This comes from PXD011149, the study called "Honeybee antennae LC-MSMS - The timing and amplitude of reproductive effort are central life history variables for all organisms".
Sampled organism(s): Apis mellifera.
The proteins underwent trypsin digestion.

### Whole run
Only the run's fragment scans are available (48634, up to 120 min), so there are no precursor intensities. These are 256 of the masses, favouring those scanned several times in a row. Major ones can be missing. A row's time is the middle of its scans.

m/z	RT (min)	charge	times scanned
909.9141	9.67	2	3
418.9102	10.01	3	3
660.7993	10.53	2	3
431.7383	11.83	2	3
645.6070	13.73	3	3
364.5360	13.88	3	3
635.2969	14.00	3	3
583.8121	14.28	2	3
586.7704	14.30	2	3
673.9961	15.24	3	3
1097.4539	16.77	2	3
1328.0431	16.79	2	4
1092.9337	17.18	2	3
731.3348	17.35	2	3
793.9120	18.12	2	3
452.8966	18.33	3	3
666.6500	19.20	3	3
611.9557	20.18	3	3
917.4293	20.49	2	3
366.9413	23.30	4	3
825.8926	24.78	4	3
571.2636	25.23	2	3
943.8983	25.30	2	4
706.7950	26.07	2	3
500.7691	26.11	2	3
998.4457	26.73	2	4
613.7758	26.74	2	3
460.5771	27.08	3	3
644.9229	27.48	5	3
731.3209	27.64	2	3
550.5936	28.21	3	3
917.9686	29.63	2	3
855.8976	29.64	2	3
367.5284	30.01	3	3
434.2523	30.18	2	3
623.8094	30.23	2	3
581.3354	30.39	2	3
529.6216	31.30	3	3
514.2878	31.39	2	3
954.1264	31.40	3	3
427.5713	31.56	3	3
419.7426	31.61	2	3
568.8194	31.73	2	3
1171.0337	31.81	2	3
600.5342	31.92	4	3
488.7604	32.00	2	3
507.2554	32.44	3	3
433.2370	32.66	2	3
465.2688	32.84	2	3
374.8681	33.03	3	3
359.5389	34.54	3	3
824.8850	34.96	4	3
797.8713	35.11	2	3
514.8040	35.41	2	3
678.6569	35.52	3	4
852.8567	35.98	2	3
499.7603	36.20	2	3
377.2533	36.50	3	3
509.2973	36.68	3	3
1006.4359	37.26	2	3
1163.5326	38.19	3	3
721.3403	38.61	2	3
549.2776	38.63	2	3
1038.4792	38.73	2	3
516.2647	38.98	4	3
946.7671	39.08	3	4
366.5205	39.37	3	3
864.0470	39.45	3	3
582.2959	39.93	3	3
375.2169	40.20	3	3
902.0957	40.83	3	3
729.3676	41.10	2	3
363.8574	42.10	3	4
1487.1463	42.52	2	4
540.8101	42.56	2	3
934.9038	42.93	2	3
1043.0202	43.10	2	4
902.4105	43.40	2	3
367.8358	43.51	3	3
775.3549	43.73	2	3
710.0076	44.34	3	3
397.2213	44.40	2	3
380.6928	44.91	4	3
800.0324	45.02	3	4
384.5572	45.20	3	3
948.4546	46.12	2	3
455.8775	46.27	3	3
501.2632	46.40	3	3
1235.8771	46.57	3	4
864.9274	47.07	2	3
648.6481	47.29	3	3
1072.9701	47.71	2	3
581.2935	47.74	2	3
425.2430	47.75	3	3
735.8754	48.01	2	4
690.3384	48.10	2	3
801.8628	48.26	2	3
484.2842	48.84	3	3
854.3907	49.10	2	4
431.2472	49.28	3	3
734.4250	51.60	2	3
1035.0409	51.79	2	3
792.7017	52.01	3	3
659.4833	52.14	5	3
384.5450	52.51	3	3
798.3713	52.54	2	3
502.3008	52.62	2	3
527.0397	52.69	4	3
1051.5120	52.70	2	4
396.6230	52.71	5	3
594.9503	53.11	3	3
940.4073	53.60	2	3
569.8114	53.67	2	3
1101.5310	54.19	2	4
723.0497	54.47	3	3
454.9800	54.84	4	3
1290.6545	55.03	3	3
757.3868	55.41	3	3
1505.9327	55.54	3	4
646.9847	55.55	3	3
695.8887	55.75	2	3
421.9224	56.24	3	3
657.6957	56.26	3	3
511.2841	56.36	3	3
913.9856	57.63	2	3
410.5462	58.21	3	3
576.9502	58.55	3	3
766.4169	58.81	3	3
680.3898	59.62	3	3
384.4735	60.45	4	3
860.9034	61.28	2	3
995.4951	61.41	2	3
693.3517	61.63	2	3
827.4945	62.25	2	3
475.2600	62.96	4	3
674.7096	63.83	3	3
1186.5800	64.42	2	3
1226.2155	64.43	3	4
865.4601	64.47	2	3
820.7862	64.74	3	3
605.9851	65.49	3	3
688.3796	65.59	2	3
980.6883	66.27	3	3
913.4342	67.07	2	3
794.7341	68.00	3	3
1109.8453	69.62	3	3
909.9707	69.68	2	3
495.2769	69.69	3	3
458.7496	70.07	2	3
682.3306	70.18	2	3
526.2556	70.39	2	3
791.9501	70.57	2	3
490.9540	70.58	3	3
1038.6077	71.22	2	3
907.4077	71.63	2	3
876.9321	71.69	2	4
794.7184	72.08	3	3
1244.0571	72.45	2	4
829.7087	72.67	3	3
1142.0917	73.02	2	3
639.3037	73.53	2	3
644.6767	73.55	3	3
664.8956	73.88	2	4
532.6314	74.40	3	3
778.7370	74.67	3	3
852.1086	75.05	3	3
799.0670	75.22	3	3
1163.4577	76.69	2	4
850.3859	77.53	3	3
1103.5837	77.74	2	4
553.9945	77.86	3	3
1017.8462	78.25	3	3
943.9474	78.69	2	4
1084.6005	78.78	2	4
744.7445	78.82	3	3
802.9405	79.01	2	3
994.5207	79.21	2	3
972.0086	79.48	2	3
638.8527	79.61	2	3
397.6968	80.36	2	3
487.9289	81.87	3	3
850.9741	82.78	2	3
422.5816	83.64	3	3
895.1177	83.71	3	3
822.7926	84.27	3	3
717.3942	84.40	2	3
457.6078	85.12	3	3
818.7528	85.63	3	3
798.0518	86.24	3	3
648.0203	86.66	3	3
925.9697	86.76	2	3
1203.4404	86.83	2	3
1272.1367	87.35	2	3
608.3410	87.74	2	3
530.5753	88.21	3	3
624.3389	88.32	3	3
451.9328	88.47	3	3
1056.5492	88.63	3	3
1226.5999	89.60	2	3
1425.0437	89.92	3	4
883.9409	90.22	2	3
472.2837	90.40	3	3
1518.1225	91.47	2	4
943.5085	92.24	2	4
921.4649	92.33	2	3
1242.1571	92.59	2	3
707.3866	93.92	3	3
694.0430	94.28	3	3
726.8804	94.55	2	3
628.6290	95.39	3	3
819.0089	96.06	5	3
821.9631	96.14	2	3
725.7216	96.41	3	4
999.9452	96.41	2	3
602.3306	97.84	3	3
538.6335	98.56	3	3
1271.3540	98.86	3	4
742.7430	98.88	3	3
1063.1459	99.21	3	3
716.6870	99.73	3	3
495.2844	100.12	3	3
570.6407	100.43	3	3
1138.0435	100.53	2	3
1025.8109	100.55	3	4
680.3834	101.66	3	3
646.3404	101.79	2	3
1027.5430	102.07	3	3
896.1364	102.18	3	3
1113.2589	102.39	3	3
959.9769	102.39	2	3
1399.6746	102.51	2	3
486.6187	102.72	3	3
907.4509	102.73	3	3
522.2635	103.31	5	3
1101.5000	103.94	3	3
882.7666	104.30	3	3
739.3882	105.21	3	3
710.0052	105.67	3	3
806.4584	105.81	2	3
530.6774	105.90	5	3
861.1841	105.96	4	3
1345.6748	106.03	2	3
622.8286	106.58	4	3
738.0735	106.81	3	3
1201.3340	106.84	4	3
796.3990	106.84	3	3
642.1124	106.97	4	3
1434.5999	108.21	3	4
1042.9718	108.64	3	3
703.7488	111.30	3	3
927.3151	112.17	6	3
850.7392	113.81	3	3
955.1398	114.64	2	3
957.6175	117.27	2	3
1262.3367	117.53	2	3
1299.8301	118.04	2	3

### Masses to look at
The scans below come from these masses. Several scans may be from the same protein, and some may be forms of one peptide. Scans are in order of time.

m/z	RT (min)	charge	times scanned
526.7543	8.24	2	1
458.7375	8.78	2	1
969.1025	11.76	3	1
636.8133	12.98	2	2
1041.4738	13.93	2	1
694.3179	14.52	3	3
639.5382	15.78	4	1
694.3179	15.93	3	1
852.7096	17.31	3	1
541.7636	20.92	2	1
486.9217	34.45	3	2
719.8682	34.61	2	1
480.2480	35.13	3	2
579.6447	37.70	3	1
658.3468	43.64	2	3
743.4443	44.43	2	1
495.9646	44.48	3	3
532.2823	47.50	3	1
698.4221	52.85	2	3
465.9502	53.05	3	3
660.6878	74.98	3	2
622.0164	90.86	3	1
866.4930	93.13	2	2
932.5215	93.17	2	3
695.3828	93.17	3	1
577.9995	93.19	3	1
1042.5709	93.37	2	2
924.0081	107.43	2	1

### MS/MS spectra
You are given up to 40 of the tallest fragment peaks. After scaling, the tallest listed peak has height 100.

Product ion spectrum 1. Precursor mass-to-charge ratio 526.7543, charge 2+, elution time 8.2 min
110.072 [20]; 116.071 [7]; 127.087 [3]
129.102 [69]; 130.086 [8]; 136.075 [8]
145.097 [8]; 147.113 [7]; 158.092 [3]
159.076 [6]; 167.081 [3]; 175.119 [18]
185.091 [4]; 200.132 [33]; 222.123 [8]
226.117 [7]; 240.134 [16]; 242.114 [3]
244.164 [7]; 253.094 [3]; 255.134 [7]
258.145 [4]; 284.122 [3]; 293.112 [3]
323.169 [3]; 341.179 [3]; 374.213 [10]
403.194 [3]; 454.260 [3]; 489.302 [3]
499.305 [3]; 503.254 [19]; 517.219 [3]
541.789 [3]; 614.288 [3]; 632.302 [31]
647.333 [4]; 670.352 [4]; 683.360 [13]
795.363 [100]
Candidate peptides:
* EKYEEQAR (prob. 99%)
From: Uncharacterized protein LOC552650 (552650, A0A7M7RBW5)
Assignments: {"136.075": "immonium Y", "158.092": "y1-NH3", "175.119": "y1", "240.134": "b2-H2O", "258.145": "b2", "293.112": "int YE", "374.213": "y3", "403.194": "b3-H2O", "503.254": "y4", "614.288": "y5-H2O", "632.302": "y5", "795.363": "y6"}

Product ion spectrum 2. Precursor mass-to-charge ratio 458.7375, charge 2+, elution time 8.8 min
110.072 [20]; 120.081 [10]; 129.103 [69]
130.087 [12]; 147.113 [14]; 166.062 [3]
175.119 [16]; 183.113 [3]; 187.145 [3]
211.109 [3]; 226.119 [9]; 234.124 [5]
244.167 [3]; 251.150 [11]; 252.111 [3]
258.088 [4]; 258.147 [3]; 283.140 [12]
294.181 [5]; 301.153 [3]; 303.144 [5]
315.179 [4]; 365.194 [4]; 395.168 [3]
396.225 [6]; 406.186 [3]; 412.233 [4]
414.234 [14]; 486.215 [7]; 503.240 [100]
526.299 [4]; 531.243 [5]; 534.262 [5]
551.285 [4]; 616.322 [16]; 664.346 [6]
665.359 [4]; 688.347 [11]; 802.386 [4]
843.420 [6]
Candidate peptides:
* GDKIPC[+57.0215]AR (prob. 99%)
From: Na(+)/H(+) exchange regulatory cofactor NHE-RF1 (413207, A0A7M7LPE4)
Assignments: {"175.119": "y1", "283.140": "b3-H2O", "301.153": "b3", "396.225": "b4-H2O", "406.186": "y3", "414.234": "b4", "486.215": "y4-NH3", "503.240": "y4", "616.322": "y5"}

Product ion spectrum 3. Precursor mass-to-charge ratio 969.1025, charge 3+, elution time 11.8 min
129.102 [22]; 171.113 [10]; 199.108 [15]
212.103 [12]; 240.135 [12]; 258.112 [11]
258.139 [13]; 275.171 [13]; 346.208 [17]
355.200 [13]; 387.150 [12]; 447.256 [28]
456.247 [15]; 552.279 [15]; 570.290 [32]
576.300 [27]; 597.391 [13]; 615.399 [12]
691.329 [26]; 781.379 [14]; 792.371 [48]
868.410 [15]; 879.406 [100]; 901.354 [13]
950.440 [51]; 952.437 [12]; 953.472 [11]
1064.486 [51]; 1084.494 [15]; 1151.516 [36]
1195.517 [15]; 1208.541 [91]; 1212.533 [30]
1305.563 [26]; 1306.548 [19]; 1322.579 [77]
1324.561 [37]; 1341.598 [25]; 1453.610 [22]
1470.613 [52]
Candidate peptides:
* TPEKNPNSSEQEELNGSNASTDETAQK (prob. 99%)
From: Na(+)/H(+) exchange regulatory cofactor NHE-RF1 (413207, A0A7M7LPE4)
Assignments: {"129.102": "y1-H2O", "171.113": "a2", "199.108": "b2", "212.103": "int NP", "275.171": "y2", "346.208": "y3", "355.200": "int PEK", "387.150": "int EQE", "447.256": "y4", "456.247": "b4", "552.279": "b5-H2O", "570.290": "b5", "576.300": "y5", "691.329": "y6", "781.379": "b7", "792.371": "y7", "868.410": "b8", "879.406": "y8", "950.440": "y9", "1064.486": "y10", "1084.494": "b10", "1151.516": "y11", "1195.517": "b11-NH3", "1208.541": "y12", "1212.533": "b11", "1305.563": "y13-NH3", "1322.579": "y13", "1324.561": "b12-NH3", "1341.598": "b12", "1453.610": "b13-NH3"}

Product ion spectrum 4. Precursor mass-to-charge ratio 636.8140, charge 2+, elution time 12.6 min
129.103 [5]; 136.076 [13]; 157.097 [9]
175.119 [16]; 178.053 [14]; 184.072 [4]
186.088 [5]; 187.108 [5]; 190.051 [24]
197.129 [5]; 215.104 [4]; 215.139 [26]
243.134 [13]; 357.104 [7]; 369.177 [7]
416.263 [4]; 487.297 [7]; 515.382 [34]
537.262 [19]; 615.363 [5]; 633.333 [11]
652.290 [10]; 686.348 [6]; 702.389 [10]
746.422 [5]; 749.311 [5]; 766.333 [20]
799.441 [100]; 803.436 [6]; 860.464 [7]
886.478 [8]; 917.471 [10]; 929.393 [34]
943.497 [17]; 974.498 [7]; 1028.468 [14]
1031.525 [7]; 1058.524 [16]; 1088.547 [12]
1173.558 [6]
Candidate peptides:
* VDDGSPSQAAGLR (prob. 99%)
From: Na(+)/H(+) exchange regulatory cofactor NHE-RF1 (413207, A0A7M7LPE4)
Assignments: {"175.119": "y1", "187.108": "a2", "215.104": "b2", "416.263": "y4", "487.297": "y5", "615.363": "y6", "702.389": "y7", "799.441": "y8", "886.478": "y9", "943.497": "y10", "1058.524": "y11", "1173.558": "y12"}

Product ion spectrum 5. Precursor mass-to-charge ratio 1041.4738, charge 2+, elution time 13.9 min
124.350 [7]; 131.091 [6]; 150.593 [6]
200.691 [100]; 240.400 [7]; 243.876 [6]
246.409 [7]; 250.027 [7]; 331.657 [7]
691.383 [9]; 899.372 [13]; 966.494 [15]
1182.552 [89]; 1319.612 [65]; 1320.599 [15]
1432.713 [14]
Candidate peptides:
* SSGSNDTLHSESSTVSASATR picked at isotope +1 (prob. 90%)
From: Na(+)/H(+) exchange regulatory cofactor NHE-RF1 (413207, A0A7M7LPE4)
Assignments: {"691.383": "y7", "899.372": "b9", "966.494": "y10", "1182.552": "y12", "1319.612": "y13", "1432.713": "y14"}

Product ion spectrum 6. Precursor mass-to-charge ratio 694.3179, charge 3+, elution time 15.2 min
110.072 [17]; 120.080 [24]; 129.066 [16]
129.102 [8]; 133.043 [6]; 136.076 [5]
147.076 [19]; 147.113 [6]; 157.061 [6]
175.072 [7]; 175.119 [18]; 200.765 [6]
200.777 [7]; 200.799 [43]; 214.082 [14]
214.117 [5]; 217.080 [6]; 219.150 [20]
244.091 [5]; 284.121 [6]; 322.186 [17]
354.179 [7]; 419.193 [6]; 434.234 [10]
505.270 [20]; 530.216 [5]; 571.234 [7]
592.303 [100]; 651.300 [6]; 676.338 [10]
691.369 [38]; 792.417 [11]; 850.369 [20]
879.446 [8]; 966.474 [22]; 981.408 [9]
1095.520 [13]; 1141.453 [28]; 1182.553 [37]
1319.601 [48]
Candidate peptides:
* SSGSNDTLHSESSTVSASATR (prob. 99%)
From: Na(+)/H(+) exchange regulatory cofactor NHE-RF1 (413207, A0A7M7LPE4)
Assignments: {"110.072": "immonium H", "147.076": "a2", "157.061": "b2-H2O", "175.072": "b2", "175.119": "y1", "214.082": "b3-H2O", "217.080": "int DT", "434.234": "y4", "505.270": "y5", "592.303": "y6", "651.300": "y13-H2O(2+)", "691.369": "y7", "792.417": "y8", "879.446": "y9", "966.474": "y10", "1095.520": "y11", "1182.553": "y12", "1319.601": "y13"}

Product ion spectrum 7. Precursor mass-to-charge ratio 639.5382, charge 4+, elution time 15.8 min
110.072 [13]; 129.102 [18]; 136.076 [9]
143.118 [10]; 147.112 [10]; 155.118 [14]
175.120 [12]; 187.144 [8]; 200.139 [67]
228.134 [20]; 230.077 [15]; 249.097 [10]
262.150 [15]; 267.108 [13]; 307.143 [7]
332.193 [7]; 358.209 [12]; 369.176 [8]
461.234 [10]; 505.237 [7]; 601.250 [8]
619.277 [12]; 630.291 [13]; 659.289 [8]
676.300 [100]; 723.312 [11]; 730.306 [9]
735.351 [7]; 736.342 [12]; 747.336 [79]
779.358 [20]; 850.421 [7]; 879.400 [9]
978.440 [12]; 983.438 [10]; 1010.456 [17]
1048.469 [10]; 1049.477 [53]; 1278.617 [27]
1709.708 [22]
Candidate peptides:
* NDTTTTMAHVHGTGNGNVAGNNESR (prob. 90%)
From: Na(+)/H(+) exchange regulatory cofactor NHE-RF1 (413207, A0A7M7LPE4)
Assignments: {"110.072": "immonium H", "175.120": "y1", "228.134": "int VAG", "230.077": "b2", "262.150": "y2", "505.237": "y4", "619.277": "y5", "676.300": "y6", "730.306": "y7-NH3", "747.336": "y7", "1709.708": "b17"}

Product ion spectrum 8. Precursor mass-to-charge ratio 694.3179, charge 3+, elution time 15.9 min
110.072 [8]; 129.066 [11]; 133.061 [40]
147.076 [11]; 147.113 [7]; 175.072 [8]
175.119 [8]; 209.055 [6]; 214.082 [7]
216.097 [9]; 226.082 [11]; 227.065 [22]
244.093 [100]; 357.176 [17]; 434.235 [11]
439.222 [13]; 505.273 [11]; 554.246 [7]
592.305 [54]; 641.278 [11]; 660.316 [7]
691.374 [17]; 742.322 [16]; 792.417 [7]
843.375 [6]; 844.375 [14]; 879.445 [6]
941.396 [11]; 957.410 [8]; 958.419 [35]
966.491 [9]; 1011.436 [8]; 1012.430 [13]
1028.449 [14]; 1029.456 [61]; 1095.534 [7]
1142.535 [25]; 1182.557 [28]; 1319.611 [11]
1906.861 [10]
Same precursor as scan 6. Recurring here: scan 6's y6, y7, y8, y9, y10, y11, y12 and y13.
Candidate peptides:
* SSGSNDTLHSESSTVSASATR (prob. 99%)
From: Na(+)/H(+) exchange regulatory cofactor NHE-RF1 (413207, A0A7M7LPE4)
Assignments: {"110.072": "immonium H", "147.076": "a2", "175.072": "b2", "175.119": "y1", "214.082": "b3-H2O", "434.235": "y4", "505.273": "y5", "592.305": "y6", "660.316": "y13(2+)", "691.374": "y7", "792.417": "y8", "879.445": "y9", "966.491": "y10", "1095.534": "y11", "1182.557": "y12", "1319.611": "y13", "1906.861": "b20"}
Probable second peptide in the scan: DQIANTTSDYEK/2 at m/z 692.82, with y1 147.113, b2 244.093, b3 357.176, y3 439.222, y4 554.246, y5 641.278, y6 742.322, y7 843.375, y8 957.410, y9 1028.449

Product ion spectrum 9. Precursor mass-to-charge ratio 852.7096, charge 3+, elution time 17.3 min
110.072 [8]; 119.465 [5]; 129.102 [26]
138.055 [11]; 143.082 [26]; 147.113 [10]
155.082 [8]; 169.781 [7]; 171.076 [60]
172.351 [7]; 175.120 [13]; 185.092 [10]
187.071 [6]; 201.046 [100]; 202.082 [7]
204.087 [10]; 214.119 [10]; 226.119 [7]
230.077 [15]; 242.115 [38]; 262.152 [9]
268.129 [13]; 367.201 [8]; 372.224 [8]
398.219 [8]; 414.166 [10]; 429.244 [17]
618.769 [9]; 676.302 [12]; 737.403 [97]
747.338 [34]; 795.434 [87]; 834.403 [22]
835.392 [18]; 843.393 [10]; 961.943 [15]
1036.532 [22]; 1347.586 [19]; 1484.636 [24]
Against scan 7, the neutral mass is about 0.98 Da heavier. The peaks in common include scan 7's b2, y1, y2, y6 and y7.
Candidate peptides:
* NDTTTTMAHVHGTGN[+0.9840]GNVAGNNESR (prob. 65%)
* NDTTTTMAHVHGTGNGN[+0.9840]VAGNNESR (prob. 10%)
These differ only in where the modification sits.
From: Na(+)/H(+) exchange regulatory cofactor NHE-RF1 (413207, A0A7M7LPE4), if the peptide is right
Assignments (best match): {"110.072": "immonium H", "175.120": "y1", "202.082": "a2", "230.077": "b2", "262.152": "y2", "414.166": "b4-H2O", "676.302": "y6", "747.338": "y7", "961.943": "y19(2+)", "1347.586": "y14", "1484.636": "y15"}

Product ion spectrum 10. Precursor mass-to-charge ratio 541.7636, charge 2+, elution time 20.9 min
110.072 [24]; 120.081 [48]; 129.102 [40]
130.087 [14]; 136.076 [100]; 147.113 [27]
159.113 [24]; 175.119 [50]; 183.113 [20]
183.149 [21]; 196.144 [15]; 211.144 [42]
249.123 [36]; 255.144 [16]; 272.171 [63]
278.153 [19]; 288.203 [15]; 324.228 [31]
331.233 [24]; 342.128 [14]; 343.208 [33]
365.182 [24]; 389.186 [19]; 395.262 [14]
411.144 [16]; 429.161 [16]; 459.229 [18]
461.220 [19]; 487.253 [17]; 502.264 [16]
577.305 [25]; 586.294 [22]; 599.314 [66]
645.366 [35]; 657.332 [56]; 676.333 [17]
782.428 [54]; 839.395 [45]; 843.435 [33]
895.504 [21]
Candidate peptides:
* EFTQAVEMK (prob. 99%)
From: Prohibitin (408412, A0A7M7GMA7)
Assignments: {"120.081": "immonium F", "129.102": "y1-H2O", "130.087": "y1-NH3", "147.113": "y1", "249.123": "a2", "278.153": "y2", "389.186": "y3-H2O", "577.305": "y5", "676.333": "b6"}

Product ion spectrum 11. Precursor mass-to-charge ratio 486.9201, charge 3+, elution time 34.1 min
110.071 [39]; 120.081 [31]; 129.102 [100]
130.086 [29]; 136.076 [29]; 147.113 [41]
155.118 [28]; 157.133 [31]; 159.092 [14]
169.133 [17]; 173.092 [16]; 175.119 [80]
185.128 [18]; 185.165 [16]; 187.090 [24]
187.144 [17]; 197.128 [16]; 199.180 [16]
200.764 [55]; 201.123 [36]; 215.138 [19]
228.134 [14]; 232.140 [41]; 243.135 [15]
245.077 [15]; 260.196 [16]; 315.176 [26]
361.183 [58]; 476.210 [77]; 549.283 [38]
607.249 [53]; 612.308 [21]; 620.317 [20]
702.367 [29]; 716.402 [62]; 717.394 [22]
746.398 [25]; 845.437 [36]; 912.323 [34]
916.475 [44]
Candidate peptides:
* KRDPDINAC[+57.0215]ITR (prob. 90%)
From: Protein takeout isoform X1 (LOC552773, A0A7M7TG49)
Assignments: {"175.119": "y1", "549.283": "y4", "612.308": "b5", "620.317": "y5"}

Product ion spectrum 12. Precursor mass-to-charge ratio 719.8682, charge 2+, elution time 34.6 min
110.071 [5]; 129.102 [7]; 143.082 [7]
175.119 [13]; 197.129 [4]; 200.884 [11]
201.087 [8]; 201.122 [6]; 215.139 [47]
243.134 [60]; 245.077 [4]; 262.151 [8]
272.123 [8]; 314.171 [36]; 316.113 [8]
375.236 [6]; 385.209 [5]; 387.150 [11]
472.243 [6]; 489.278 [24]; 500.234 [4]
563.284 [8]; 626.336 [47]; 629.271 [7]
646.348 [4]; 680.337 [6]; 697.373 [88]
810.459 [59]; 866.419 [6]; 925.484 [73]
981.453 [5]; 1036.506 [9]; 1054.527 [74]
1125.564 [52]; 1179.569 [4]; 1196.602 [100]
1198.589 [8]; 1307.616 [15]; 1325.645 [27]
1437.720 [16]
Candidate peptides:
* IEAAEDIAHNLSR (prob. 99%)
From: Prohibitin (408412, A0A7M7GMA7)
Assignments: {"110.071": "immonium H", "143.082": "int AA", "175.119": "y1", "201.087": "int EA", "201.122": "int LS", "215.139": "a2", "243.134": "b2", "245.077": "int ED", "262.151": "y2", "272.123": "int EAA", "314.171": "b3", "316.113": "int AED", "375.236": "y3", "385.209": "b4", "387.150": "int AAED", "489.278": "y4", "563.284": "y10(2+)", "626.336": "y5", "629.271": "b6", "697.373": "y6", "810.459": "y7", "925.484": "y8", "1054.527": "y9", "1125.564": "y10", "1179.569": "y11-NH3", "1196.602": "y11", "1325.645": "y12"}

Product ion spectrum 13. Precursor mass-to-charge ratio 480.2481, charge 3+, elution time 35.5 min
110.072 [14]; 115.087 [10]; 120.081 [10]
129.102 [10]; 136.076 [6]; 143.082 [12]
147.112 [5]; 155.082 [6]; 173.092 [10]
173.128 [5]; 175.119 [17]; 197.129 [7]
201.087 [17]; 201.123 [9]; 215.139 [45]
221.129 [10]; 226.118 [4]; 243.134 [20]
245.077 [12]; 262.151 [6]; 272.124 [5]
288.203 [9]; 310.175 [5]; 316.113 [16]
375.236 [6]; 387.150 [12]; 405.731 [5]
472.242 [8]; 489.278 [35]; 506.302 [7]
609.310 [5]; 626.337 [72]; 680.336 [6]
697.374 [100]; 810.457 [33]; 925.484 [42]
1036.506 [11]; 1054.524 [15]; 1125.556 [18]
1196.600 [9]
The same neutral mass as scan 12, at another charge. Recurring here: that scan's y4, y5, y6, y7, y8, y9, y10 and y11.
Candidate peptides:
* IEAAEDIAHNLSR (prob. 99%)
From: Prohibitin (408412, A0A7M7GMA7)
Assignments: {"110.072": "immonium H", "115.087": "int AA-CO", "143.082": "int AA", "173.092": "int EA-CO", "173.128": "int LS-CO", "175.119": "y1", "201.087": "int EA", "201.123": "int LS", "215.139": "a2", "243.134": "b2", "245.077": "int ED", "262.151": "y2", "272.124": "int EAA", "316.113": "int AED", "375.236": "y3", "387.150": "int AAED", "405.731": "y7(2+)", "489.278": "y4", "609.310": "y5-NH3", "626.337": "y5", "697.374": "y6", "810.457": "y7", "925.484": "y8", "1036.506": "y9-H2O", "1054.524": "y9", "1125.556": "y10", "1196.600": "y11"}

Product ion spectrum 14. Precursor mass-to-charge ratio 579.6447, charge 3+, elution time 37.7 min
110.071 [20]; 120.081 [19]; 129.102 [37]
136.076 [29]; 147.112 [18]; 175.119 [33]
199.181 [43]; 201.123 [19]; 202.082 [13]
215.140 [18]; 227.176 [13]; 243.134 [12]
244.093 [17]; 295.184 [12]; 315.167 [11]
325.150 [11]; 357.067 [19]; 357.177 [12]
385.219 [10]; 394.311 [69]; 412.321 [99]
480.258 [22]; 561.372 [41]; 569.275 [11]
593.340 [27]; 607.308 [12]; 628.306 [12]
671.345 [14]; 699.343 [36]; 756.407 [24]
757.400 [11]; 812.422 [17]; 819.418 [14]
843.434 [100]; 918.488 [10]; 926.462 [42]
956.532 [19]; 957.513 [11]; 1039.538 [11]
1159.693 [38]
Candidate peptides:
* IIEVNEINIANETHK (prob. 99%)
From: Na(+)/H(+) exchange regulatory cofactor NHE-RF1 (413207, A0A7M7LPE4)
Assignments: {"110.071": "immonium H", "129.102": "y1-H2O", "147.112": "y1", "199.181": "a2", "227.176": "b2", "357.177": "int NEI", "385.219": "y3", "628.306": "y5", "699.343": "y6", "812.422": "y7", "926.462": "y8", "1039.538": "y9"}

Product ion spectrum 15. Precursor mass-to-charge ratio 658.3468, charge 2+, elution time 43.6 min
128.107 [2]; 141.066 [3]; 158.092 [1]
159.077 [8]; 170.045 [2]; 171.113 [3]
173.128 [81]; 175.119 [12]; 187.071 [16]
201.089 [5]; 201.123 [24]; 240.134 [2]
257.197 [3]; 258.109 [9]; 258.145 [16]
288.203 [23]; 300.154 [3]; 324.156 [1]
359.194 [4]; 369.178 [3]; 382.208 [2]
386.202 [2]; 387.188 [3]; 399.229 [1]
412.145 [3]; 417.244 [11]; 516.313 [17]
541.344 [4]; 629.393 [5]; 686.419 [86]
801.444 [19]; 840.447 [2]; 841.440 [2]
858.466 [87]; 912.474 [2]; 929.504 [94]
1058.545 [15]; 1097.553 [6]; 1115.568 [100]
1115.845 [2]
Candidate peptides:
* SLGEAGDGLVELR (prob. 99%)
From: Prohibitin (408412, A0A7M7GMA7)
Assignments: {"158.092": "y1-NH3", "159.077": "int GE-CO", "171.113": "int LG", "173.128": "a2", "175.119": "y1", "187.071": "int GE", "201.089": "int EA", "201.123": "b2", "240.134": "b3-H2O", "258.109": "int GEA", "258.145": "b3", "288.203": "y2", "300.154": "int LGE", "359.194": "a4", "369.178": "b4-H2O", "387.188": "b4", "417.244": "y3", "516.313": "y4", "629.393": "y5", "686.419": "y6", "801.444": "y7", "841.440": "y8-NH3", "858.466": "y8", "912.474": "y9-NH3", "929.504": "y9", "1058.545": "y10", "1097.553": "y11-H2O", "1115.568": "y11"}

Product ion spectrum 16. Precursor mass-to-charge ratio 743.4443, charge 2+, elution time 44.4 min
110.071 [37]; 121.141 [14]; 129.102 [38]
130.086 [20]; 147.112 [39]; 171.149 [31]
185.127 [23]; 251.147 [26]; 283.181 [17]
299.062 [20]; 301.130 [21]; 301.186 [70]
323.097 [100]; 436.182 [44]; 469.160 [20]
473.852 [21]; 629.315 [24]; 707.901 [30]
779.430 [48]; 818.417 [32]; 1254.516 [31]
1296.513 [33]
Candidate peptides:
* HLTIGSVAPPIVPGK (prob. 90%)
From: Pyrimidodiazepine synthase (552118, A0A7M7LSY6)
Assignments: {"110.071": "immonium H", "129.102": "y1-H2O", "130.086": "y1-NH3", "147.112": "y1", "251.147": "b2", "301.186": "y3", "779.430": "b8"}

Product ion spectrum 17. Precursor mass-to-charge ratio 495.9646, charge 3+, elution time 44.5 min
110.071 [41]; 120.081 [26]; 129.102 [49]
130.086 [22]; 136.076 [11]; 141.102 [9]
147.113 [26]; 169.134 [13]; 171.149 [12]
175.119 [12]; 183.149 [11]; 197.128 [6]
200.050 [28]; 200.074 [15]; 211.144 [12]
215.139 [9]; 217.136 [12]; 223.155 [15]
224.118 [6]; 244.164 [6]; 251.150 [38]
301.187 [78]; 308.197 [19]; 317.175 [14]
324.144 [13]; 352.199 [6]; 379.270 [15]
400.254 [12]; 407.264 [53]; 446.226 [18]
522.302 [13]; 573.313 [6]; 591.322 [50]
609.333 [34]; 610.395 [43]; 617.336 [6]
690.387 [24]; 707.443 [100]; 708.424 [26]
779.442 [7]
Same neutral mass as scan 16, at another charge and at about the same time. Recurring here: scan 16's b2, b8, y1 and y3.
Candidate peptides:
* HLTIGSVAPPIVPGK (prob. 99%)
From: Pyrimidodiazepine synthase (552118, A0A7M7LSY6)
Assignments: {"110.071": "immonium H", "129.102": "y1-H2O", "130.086": "y1-NH3", "147.113": "y1", "169.134": "int VP-CO", "183.149": "int PI-CO", "197.128": "int VP", "211.144": "int PI", "215.139": "int LT", "223.155": "a2", "251.150": "b2", "301.187": "y3", "308.197": "int PPI", "352.199": "b3", "400.254": "y4", "407.264": "int PPIV", "522.302": "b5", "591.322": "b6-H2O", "609.333": "b6", "610.395": "y6", "690.387": "b7-H2O", "707.443": "y7", "779.442": "b8"}

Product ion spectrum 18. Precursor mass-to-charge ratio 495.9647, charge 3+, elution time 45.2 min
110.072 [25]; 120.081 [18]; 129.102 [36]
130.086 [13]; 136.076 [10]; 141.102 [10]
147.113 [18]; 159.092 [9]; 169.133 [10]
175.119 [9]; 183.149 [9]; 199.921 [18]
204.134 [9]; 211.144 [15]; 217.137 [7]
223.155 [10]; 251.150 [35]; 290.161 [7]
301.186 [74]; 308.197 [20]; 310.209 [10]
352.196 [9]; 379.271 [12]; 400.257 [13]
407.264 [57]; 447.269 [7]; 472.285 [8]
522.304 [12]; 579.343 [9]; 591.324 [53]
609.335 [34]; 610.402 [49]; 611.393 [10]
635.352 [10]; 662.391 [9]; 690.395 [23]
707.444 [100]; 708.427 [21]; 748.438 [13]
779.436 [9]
Same precursor as scan 17. The peaks in common include that scan's b3, b5, b6, b8, y1, y3, y4 and y7.
Candidate peptides:
* HLTIGSVAPPIVPGK (prob. 99%)
From: Pyrimidodiazepine synthase (552118, A0A7M7LSY6)
Assignments: {"110.072": "immonium H", "129.102": "y1-H2O", "130.086": "y1-NH3", "147.113": "y1", "183.149": "int PI-CO", "204.134": "y2", "211.144": "int PI", "223.155": "a2", "251.150": "b2", "301.186": "y3", "308.197": "int PPI", "352.196": "b3", "400.257": "y4", "407.264": "int PPIV", "447.269": "b4-H2O", "522.304": "b5", "591.324": "b6-H2O", "609.335": "b6", "690.395": "b7-H2O", "707.444": "y7", "779.436": "b8"}

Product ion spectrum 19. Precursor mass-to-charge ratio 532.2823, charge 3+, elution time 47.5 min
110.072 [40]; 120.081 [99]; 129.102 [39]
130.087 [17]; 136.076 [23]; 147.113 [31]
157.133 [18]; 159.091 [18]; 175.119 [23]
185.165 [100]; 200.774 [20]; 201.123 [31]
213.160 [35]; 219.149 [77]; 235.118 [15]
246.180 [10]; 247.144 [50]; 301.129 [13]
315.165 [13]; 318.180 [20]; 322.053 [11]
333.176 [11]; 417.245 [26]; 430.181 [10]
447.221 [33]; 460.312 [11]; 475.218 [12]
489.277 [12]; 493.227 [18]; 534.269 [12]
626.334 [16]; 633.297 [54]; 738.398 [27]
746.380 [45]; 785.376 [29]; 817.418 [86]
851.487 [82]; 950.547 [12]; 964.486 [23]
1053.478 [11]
Against scan 13, this peptide measures about 156.10 Da heavier. The peaks in common include that scan's y1, y4 and y5.
Candidate peptides:
* RIEAAEDIAHNLSR (prob. 60%)
From: Prohibitin (408412, A0A7M7GMA7), if the peptide is right
Assignments: {"110.072": "immonium H", "175.119": "y1", "489.277": "y4", "626.334": "y5", "785.376": "b7"}

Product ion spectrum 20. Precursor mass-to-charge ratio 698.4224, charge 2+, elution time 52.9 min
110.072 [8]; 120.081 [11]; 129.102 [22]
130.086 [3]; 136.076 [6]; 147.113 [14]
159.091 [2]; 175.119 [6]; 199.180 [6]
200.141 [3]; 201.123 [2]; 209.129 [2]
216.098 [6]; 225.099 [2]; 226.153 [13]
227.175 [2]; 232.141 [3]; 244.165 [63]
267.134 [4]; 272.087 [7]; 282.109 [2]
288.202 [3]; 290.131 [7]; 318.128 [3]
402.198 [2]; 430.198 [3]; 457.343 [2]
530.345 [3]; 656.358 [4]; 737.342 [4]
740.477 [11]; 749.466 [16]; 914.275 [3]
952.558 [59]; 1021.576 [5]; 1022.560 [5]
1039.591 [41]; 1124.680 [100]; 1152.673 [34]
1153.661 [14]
Candidate peptides:
* ILFRPIPDSLPK (prob. 99%)
From: Prohibitin (408412, A0A7M7GMA7)
Assignments: {"120.081": "immonium F", "129.102": "y1-H2O", "130.086": "y1-NH3", "147.113": "y1", "199.180": "a2", "201.123": "int SL", "226.153": "y2-H2O", "227.175": "b2", "244.165": "y2", "530.345": "b4", "656.358": "y6", "740.477": "b6", "952.558": "b8", "1021.576": "b9-H2O", "1022.560": "b9-NH3", "1039.591": "b9", "1124.680": "a10", "1152.673": "b10"}

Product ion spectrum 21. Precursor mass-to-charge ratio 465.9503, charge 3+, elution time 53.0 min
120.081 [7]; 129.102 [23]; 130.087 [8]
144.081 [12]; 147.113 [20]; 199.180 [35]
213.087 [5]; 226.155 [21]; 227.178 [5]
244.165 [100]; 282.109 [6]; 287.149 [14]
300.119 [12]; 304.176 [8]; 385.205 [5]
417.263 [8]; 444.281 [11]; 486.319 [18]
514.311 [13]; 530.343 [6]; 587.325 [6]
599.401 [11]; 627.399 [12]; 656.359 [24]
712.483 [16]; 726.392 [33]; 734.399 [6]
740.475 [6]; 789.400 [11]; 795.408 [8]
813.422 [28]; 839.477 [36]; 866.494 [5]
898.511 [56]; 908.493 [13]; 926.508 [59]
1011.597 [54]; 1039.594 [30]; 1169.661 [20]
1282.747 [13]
The same neutral mass as scan 20, at another charge and at about the same time. The peaks in common include scan 20's b2, b4, b6, b9, y1, y2 and y6.
Candidate peptides:
* ILFRPIPDSLPK (prob. 99%)
From: Prohibitin (408412, A0A7M7GMA7)
Assignments: {"120.081": "immonium F", "129.102": "y1-H2O", "130.087": "y1-NH3", "147.113": "y1", "199.180": "a2", "226.155": "y2-H2O", "227.178": "b2", "244.165": "y2", "282.109": "int PDS-H2O", "300.119": "int PDS", "417.263": "int LFR", "444.281": "y4", "514.311": "int LFRP", "530.343": "b4", "599.401": "a5", "627.399": "b5", "656.359": "y6", "712.483": "a6", "740.475": "b6", "866.494": "y8", "1011.597": "a9", "1039.594": "b9", "1169.661": "y10", "1282.747": "y11"}

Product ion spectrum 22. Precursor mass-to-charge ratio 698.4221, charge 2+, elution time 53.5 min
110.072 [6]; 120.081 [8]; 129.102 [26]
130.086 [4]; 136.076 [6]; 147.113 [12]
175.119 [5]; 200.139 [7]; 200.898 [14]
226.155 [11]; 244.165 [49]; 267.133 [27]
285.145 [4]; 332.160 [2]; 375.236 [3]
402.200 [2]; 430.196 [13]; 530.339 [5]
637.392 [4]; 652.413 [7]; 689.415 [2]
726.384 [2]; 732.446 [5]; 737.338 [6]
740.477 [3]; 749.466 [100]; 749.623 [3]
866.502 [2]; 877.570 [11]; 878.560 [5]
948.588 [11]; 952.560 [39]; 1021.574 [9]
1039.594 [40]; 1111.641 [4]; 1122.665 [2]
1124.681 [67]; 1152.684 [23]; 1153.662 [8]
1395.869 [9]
Same neutral mass as scan 21, at another charge and at about the same time. The peaks in common include that scan's b4, b6, b9, y1, y2 and y8.
Candidate peptides:
* ILFRPIPDSLPK (prob. 99%)
From: Prohibitin (408412, A0A7M7GMA7)
Assignments: {"120.081": "immonium F", "129.102": "y1-H2O", "130.086": "y1-NH3", "147.113": "y1", "226.155": "y2-H2O", "244.165": "y2", "530.339": "b4", "689.415": "prec-H2O(2+)", "740.477": "b6", "866.502": "y8", "952.560": "b8", "1021.574": "b9-H2O", "1039.594": "b9", "1124.681": "a10", "1152.684": "b10"}

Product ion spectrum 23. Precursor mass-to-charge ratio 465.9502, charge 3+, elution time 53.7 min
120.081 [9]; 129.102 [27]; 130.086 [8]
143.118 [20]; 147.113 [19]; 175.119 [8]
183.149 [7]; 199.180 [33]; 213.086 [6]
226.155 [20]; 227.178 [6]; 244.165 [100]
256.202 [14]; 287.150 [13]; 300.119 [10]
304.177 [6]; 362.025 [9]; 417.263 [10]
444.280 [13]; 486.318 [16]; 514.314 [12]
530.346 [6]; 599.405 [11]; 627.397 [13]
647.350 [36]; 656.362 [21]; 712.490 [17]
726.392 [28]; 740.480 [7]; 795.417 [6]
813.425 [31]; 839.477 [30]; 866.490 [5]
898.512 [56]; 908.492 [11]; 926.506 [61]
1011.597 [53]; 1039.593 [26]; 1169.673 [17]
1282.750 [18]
The same precursor as scan 21. Shared peaks include that scan's b9, y1, y2, y4, y6, y8, y10 and y11.
Candidate peptides:
* ILFRPIPDSLPK (prob. 99%)
From: Prohibitin (408412, A0A7M7GMA7)
Assignments: {"120.081": "immonium F", "129.102": "y1-H2O", "130.086": "y1-NH3", "147.113": "y1", "199.180": "a2", "226.155": "y2-H2O", "227.178": "b2", "244.165": "y2", "300.119": "int PDS", "417.263": "int LFR", "444.280": "y4", "514.314": "int LFRP", "530.346": "b4", "599.405": "a5", "627.397": "b5", "656.362": "y6", "712.490": "a6", "740.480": "b6", "866.490": "y8", "1011.597": "a9", "1039.593": "b9", "1169.673": "y10", "1282.750": "y11"}

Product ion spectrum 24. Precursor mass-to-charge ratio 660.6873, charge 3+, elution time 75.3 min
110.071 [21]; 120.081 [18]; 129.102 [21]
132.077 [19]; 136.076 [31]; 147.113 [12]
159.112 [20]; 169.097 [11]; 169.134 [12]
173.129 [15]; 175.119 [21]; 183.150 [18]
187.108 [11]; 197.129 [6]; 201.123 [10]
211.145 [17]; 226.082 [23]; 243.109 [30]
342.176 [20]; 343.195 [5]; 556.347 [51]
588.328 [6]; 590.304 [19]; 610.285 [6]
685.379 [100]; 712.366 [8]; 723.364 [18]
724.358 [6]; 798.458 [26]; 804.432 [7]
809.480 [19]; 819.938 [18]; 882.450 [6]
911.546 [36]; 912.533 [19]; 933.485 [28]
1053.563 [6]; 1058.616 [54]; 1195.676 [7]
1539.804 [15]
Candidate peptides:
* NQVVGEGTHFIIPWVQR (prob. 99%)
From: Prohibitin (408412, A0A7M7GMA7)
Assignments: {"110.071": "immonium H", "120.081": "immonium F", "175.119": "y1", "183.150": "int IP-CO", "211.145": "int IP", "226.082": "b2-NH3", "243.109": "b2", "342.176": "b3", "343.195": "y5(2+)", "588.328": "y4", "610.285": "b6-NH3", "685.379": "y5", "798.458": "y6", "819.938": "y14(2+)", "911.546": "y7", "1058.616": "y8", "1195.676": "y9", "1539.804": "y13"}

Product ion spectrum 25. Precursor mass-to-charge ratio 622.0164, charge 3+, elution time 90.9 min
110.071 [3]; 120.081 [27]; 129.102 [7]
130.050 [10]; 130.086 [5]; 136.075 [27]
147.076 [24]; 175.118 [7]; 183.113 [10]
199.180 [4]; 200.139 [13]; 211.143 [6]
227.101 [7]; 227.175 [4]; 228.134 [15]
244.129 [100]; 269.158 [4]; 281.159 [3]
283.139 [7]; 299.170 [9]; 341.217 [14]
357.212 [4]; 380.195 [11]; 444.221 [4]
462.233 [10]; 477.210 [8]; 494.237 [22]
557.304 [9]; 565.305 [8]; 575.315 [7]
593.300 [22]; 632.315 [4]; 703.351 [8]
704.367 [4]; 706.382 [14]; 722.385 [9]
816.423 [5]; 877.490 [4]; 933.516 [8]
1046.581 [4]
Candidate peptides:
* QVAYLPPGQNVLLNLPQ (prob. 90%)
From: Prohibitin (408412, A0A7M7GMA7)
Assignments: {"130.050": "y1-NH3", "136.075": "immonium Y", "147.076": "y1", "199.180": "int LL-CO", "200.139": "a2", "211.143": "int LP", "227.101": "y2-NH3", "227.175": "int LL", "228.134": "b2", "244.129": "y2", "281.159": "b3-H2O", "283.139": "int PGQ", "299.170": "b3", "341.217": "int LLN", "357.212": "y3", "380.195": "int PPGQ", "444.221": "b4-H2O", "462.233": "b4", "494.237": "int PPGQN", "557.304": "b5-H2O", "575.315": "b5", "593.300": "int PPGQNV"}

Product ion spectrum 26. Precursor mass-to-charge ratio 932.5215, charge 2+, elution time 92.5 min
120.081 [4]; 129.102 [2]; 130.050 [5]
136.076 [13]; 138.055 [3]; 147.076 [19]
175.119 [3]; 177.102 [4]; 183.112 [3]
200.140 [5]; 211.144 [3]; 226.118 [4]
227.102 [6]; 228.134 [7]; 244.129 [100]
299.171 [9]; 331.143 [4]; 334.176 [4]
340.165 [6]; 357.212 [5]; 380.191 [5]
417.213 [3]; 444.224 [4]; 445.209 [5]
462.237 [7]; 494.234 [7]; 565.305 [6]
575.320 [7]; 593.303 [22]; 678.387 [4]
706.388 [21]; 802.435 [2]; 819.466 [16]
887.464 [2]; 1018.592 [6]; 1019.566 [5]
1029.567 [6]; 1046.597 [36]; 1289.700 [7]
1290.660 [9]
The same neutral mass as scan 25, in a different charge state, but 2 min later. Shared peaks include that scan's b2, b3, b4, b5, y1, y2 and y3.
Candidate peptides:
* QVAYLPPGQNVLLNLPQ (prob. 90%)
From: Prohibitin (408412, A0A7M7GMA7)
Assignments: {"130.050": "y1-NH3", "136.076": "immonium Y", "147.076": "y1", "200.140": "a2", "211.144": "int LP", "226.118": "y2-H2O", "227.102": "y2-NH3", "228.134": "b2", "244.129": "y2", "299.171": "b3", "334.176": "int VAY", "357.212": "y3", "380.191": "int PPGQ", "444.224": "b4-H2O", "445.209": "b4-NH3", "462.237": "b4", "494.234": "int PPGQN", "575.320": "b5", "593.303": "int PPGQNV"}

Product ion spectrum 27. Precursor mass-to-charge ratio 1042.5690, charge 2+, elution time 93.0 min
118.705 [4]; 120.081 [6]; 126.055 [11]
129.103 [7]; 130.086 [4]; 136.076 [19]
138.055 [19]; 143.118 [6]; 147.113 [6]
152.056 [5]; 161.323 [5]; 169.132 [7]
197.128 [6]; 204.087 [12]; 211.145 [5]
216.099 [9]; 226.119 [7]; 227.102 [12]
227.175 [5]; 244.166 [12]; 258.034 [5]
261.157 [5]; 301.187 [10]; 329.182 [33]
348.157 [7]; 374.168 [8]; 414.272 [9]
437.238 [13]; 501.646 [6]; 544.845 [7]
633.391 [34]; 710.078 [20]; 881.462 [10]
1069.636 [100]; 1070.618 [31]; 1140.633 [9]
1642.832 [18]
Candidate peptides:
* LSAGIPEFEAPPIEPLYLK (prob. 60%)
From: Protein takeout isoform X1 (LOC552773, A0A7M7TG49), if the peptide is right
Assignments: {"120.081": "immonium F", "129.103": "y1-H2O", "130.086": "y1-NH3", "136.076": "immonium Y", "147.113": "y1", "211.145": "int IP", "216.099": "int SAG", "227.102": "int PE", "244.166": "a3", "301.187": "a4", "329.182": "b4", "348.157": "int FEA", "374.168": "int PEF", "437.238": "int PPIE", "633.391": "y5", "1069.636": "y9"}

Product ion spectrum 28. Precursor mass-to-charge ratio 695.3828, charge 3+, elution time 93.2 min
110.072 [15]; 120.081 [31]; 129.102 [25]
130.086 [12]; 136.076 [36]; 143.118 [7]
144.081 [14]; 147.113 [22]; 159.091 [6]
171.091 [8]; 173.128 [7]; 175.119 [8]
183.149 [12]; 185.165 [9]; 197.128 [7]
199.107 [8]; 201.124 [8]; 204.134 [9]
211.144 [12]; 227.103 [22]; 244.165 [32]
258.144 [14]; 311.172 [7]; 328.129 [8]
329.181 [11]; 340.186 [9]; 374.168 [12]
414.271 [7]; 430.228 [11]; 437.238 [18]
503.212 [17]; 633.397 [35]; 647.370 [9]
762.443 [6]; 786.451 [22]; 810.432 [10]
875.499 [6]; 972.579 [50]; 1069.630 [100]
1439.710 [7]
Candidate peptides:
* LSAGIPEFEAPPIEPLYLK (prob. 90%)
From: Protein takeout isoform X1 (LOC552773, A0A7M7TG49)
Assignments: {"120.081": "immonium F", "129.102": "y1-H2O", "130.086": "y1-NH3", "136.076": "immonium Y", "147.113": "y1", "173.128": "a2", "183.149": "int IP-CO", "199.107": "int PE-CO", "201.124": "b2", "211.144": "int IP", "227.103": "int PE", "244.165": "a3", "311.172": "b4-H2O", "329.181": "b4", "340.186": "int IPE", "374.168": "int PEF", "437.238": "int PPIE", "503.212": "int PEFE", "633.397": "y5", "762.443": "y6", "972.579": "y8", "1069.630": "y9"}

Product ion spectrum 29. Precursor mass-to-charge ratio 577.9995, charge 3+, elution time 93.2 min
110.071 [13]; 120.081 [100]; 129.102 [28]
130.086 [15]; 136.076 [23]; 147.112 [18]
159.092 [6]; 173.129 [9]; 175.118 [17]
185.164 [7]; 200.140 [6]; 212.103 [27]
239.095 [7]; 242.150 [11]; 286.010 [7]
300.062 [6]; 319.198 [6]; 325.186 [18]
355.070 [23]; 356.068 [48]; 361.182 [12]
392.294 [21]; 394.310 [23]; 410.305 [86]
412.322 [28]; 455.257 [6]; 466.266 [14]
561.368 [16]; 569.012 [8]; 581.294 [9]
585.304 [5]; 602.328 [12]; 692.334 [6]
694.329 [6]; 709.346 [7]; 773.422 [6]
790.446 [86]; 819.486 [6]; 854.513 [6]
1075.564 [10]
Candidate peptides:
* VLQNFVQIPNIFATK (prob. 90%)
From: Uncharacterized protein LOC552650 (552650, A0A7M7RBW5)
Assignments: {"120.081": "immonium F", "129.102": "y1-H2O", "130.086": "y1-NH3", "147.112": "y1", "185.164": "a2", "319.198": "y3", "325.186": "int IPN", "455.257": "b4", "466.266": "y4", "585.304": "b5-NH3", "602.328": "b5", "773.422": "y7-NH3", "790.446": "y7"}

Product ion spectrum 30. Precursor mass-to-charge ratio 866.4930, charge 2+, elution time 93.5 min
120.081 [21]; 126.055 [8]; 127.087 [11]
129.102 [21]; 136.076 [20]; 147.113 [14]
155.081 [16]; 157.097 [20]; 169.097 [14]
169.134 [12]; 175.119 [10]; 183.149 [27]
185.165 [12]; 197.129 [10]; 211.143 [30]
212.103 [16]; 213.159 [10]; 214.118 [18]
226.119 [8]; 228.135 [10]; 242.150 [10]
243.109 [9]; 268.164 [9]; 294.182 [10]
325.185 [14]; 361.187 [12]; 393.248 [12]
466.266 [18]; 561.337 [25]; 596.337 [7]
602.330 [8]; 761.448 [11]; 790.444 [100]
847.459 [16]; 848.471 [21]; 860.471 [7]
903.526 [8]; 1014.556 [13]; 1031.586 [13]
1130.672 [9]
Same neutral mass as scan 29, at another charge and at about the same time. Recurring here: that scan's b5, y1, y4 and y7.
Candidate peptides:
* VLQNFVQIPNIFATK (prob. 99%)
From: Uncharacterized protein LOC552650 (552650, A0A7M7RBW5)
Assignments: {"120.081": "immonium F", "129.102": "y1-H2O", "147.113": "y1", "185.165": "a2", "213.159": "b2", "325.185": "int IPN", "361.187": "int NFV", "466.266": "y4", "561.337": "y5-H2O", "602.330": "b5", "790.444": "y7", "903.526": "y8", "1014.556": "y9-NH3", "1031.586": "y9"}

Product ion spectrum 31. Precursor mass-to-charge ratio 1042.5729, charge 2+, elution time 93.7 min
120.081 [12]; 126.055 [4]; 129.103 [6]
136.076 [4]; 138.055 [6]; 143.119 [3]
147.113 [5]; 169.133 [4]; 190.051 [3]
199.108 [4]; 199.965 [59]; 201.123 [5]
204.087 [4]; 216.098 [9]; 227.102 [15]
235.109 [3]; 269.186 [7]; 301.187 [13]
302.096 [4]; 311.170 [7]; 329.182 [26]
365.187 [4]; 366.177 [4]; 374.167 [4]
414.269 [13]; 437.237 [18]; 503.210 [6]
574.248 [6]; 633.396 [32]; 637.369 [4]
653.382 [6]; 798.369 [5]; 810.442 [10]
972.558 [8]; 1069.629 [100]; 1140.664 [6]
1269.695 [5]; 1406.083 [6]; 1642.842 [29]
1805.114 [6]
The same neutral mass as scan 28, at another charge. Shared peaks include that scan's b2, b4, y1, y5 and y9.
Candidate peptides:
* LSAGIPEFEAPPIEPLYLK (prob. 99%)
From: Protein takeout isoform X1 (LOC552773, A0A7M7TG49)
Assignments: {"120.081": "immonium F", "129.103": "y1-H2O", "136.076": "immonium Y", "147.113": "y1", "199.108": "int PE-CO", "201.123": "b2", "216.098": "int SAG", "227.102": "int PE", "301.187": "a4", "311.170": "b4-H2O", "329.182": "b4", "374.167": "int PEF", "437.237": "int PPIE", "503.210": "int PEFE", "574.248": "int PEFEA", "633.396": "y5", "1069.629": "y9", "1140.664": "y10", "1269.695": "y11"}

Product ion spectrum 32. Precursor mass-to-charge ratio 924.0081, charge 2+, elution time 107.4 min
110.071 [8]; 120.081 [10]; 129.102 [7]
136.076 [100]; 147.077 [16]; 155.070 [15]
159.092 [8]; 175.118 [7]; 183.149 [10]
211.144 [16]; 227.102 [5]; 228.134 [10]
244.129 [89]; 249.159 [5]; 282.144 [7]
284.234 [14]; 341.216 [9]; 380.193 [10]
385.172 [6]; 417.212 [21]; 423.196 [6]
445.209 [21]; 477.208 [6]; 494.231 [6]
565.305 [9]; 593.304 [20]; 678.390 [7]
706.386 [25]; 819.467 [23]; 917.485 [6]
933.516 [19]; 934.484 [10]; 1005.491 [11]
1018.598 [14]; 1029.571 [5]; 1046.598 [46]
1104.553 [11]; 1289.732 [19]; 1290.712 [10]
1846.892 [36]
Compared with scan 25, the neutral mass is about 17.03 Da lighter. Shared peaks include that scan's y1 and y2. Shifted by that mass: scan 25's b3 to 282.144, b4 to 445.209.
Candidate peptides:
* [-17.0265]-QVAYLPPGQNVLLNLPQ (prob. 90%)
From: Prohibitin (408412, A0A7M7GMA7)
Assignments: {"136.076": "immonium Y", "147.077": "y1", "227.102": "y2-NH3", "244.129": "y2", "282.144": "b3", "341.216": "int LLN", "380.193": "int PPGQ", "417.212": "a4", "445.209": "b4", "593.304": "int PPGQNV", "1289.732": "y12"}

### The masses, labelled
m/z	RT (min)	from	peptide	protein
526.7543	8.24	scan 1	EKYEEQAR	Uncharacterized protein LOC552650 (A0A7M7RBW5)
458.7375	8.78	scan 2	GDKIPC[+57.0215]AR	Na(+)/H(+) exchange regulatory cofactor NHE-RF1 (A0A7M7LPE4)
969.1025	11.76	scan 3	TPEKNPNSSEQEELNGSNASTDETAQK	Na(+)/H(+) exchange regulatory cofactor NHE-RF1 (A0A7M7LPE4)
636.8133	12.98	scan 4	VDDGSPSQAAGLR	Na(+)/H(+) exchange regulatory cofactor NHE-RF1 (A0A7M7LPE4)
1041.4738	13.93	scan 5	SSGSNDTLHSESSTVSASATR picked at isotope +1	Na(+)/H(+) exchange regulatory cofactor NHE-RF1 (A0A7M7LPE4)
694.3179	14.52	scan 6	SSGSNDTLHSESSTVSASATR	Na(+)/H(+) exchange regulatory cofactor NHE-RF1 (A0A7M7LPE4)
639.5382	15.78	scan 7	NDTTTTMAHVHGTGNGNVAGNNESR	Na(+)/H(+) exchange regulatory cofactor NHE-RF1 (A0A7M7LPE4)
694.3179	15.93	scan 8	SSGSNDTLHSESSTVSASATR	Na(+)/H(+) exchange regulatory cofactor NHE-RF1 (A0A7M7LPE4)
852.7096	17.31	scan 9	NDTTTTMAHVHGTGN[+0.9840]GNVAGNNESR (uncertain)	Na(+)/H(+) exchange regulatory cofactor NHE-RF1 (A0A7M7LPE4), if the peptide is right
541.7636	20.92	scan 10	EFTQAVEMK	Prohibitin (A0A7M7GMA7)
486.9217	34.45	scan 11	KRDPDINAC[+57.0215]ITR	Protein takeout isoform X1 (A0A7M7TG49)
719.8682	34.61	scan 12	IEAAEDIAHNLSR	Prohibitin (A0A7M7GMA7)
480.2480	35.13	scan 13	IEAAEDIAHNLSR	Prohibitin (A0A7M7GMA7)
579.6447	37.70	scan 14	IIEVNEINIANETHK	Na(+)/H(+) exchange regulatory cofactor NHE-RF1 (A0A7M7LPE4)
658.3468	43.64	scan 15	SLGEAGDGLVELR	Prohibitin (A0A7M7GMA7)
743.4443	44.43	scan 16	HLTIGSVAPPIVPGK	Pyrimidodiazepine synthase (A0A7M7LSY6)
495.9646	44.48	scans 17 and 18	HLTIGSVAPPIVPGK	Pyrimidodiazepine synthase (A0A7M7LSY6)
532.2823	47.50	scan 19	RIEAAEDIAHNLSR (uncertain)	Prohibitin (A0A7M7GMA7), if the peptide is right
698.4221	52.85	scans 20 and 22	ILFRPIPDSLPK	Prohibitin (A0A7M7GMA7)
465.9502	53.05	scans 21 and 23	ILFRPIPDSLPK	Prohibitin (A0A7M7GMA7)
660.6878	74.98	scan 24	NQVVGEGTHFIIPWVQR	Prohibitin (A0A7M7GMA7)
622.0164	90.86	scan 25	QVAYLPPGQNVLLNLPQ	Prohibitin (A0A7M7GMA7)
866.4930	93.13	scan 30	VLQNFVQIPNIFATK	Uncharacterized protein LOC552650 (A0A7M7RBW5)
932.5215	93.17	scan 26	QVAYLPPGQNVLLNLPQ	Prohibitin (A0A7M7GMA7)
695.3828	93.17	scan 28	LSAGIPEFEAPPIEPLYLK	Protein takeout isoform X1 (A0A7M7TG49)
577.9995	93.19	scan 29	VLQNFVQIPNIFATK	Uncharacterized protein LOC552650 (A0A7M7RBW5)
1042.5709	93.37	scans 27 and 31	LSAGIPEFEAPPIEPLYLK	Protein takeout isoform X1 (A0A7M7TG49)
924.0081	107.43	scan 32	[-17.0265]-QVAYLPPGQNVLLNLPQ	Prohibitin (A0A7M7GMA7)

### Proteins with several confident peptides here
- Scans 1, 29 and 30: 2 peptides of Uncharacterized protein LOC552650 (552650, A0A7M7RBW5). These scans cover residues 179-193 and 197-204 of its 215 residues.
- Scans 2, 3, 4, 5, 6, 7, 8 and 14: 6 peptides of Na(+)/H(+) exchange regulatory cofactor NHE-RF1 (413207, A0A7M7LPE4). These scans cover residues 6-13, 44-56, 61-75, 120-167 and 195-219 of its 260 residues. Scan 9 may belong here too.
- Scans 10, 12, 13, 15, 20, 21, 22, 23, 24, 25, 26 and 32: 6 peptides of Prohibitin (408412, A0A7M7GMA7). These scans cover residues 46-62, 93-104, 177-185, 226-238, 240-252 and 255-271 of its 271 residues. Scan 19 may belong here too.
- Scans 11, 28 and 31: 2 peptides of Protein takeout isoform X1 (LOC552773, A0A7M7TG49). These scans cover residues 31-42 and 51-69 of its 248 residues. Scan 27 may belong here too.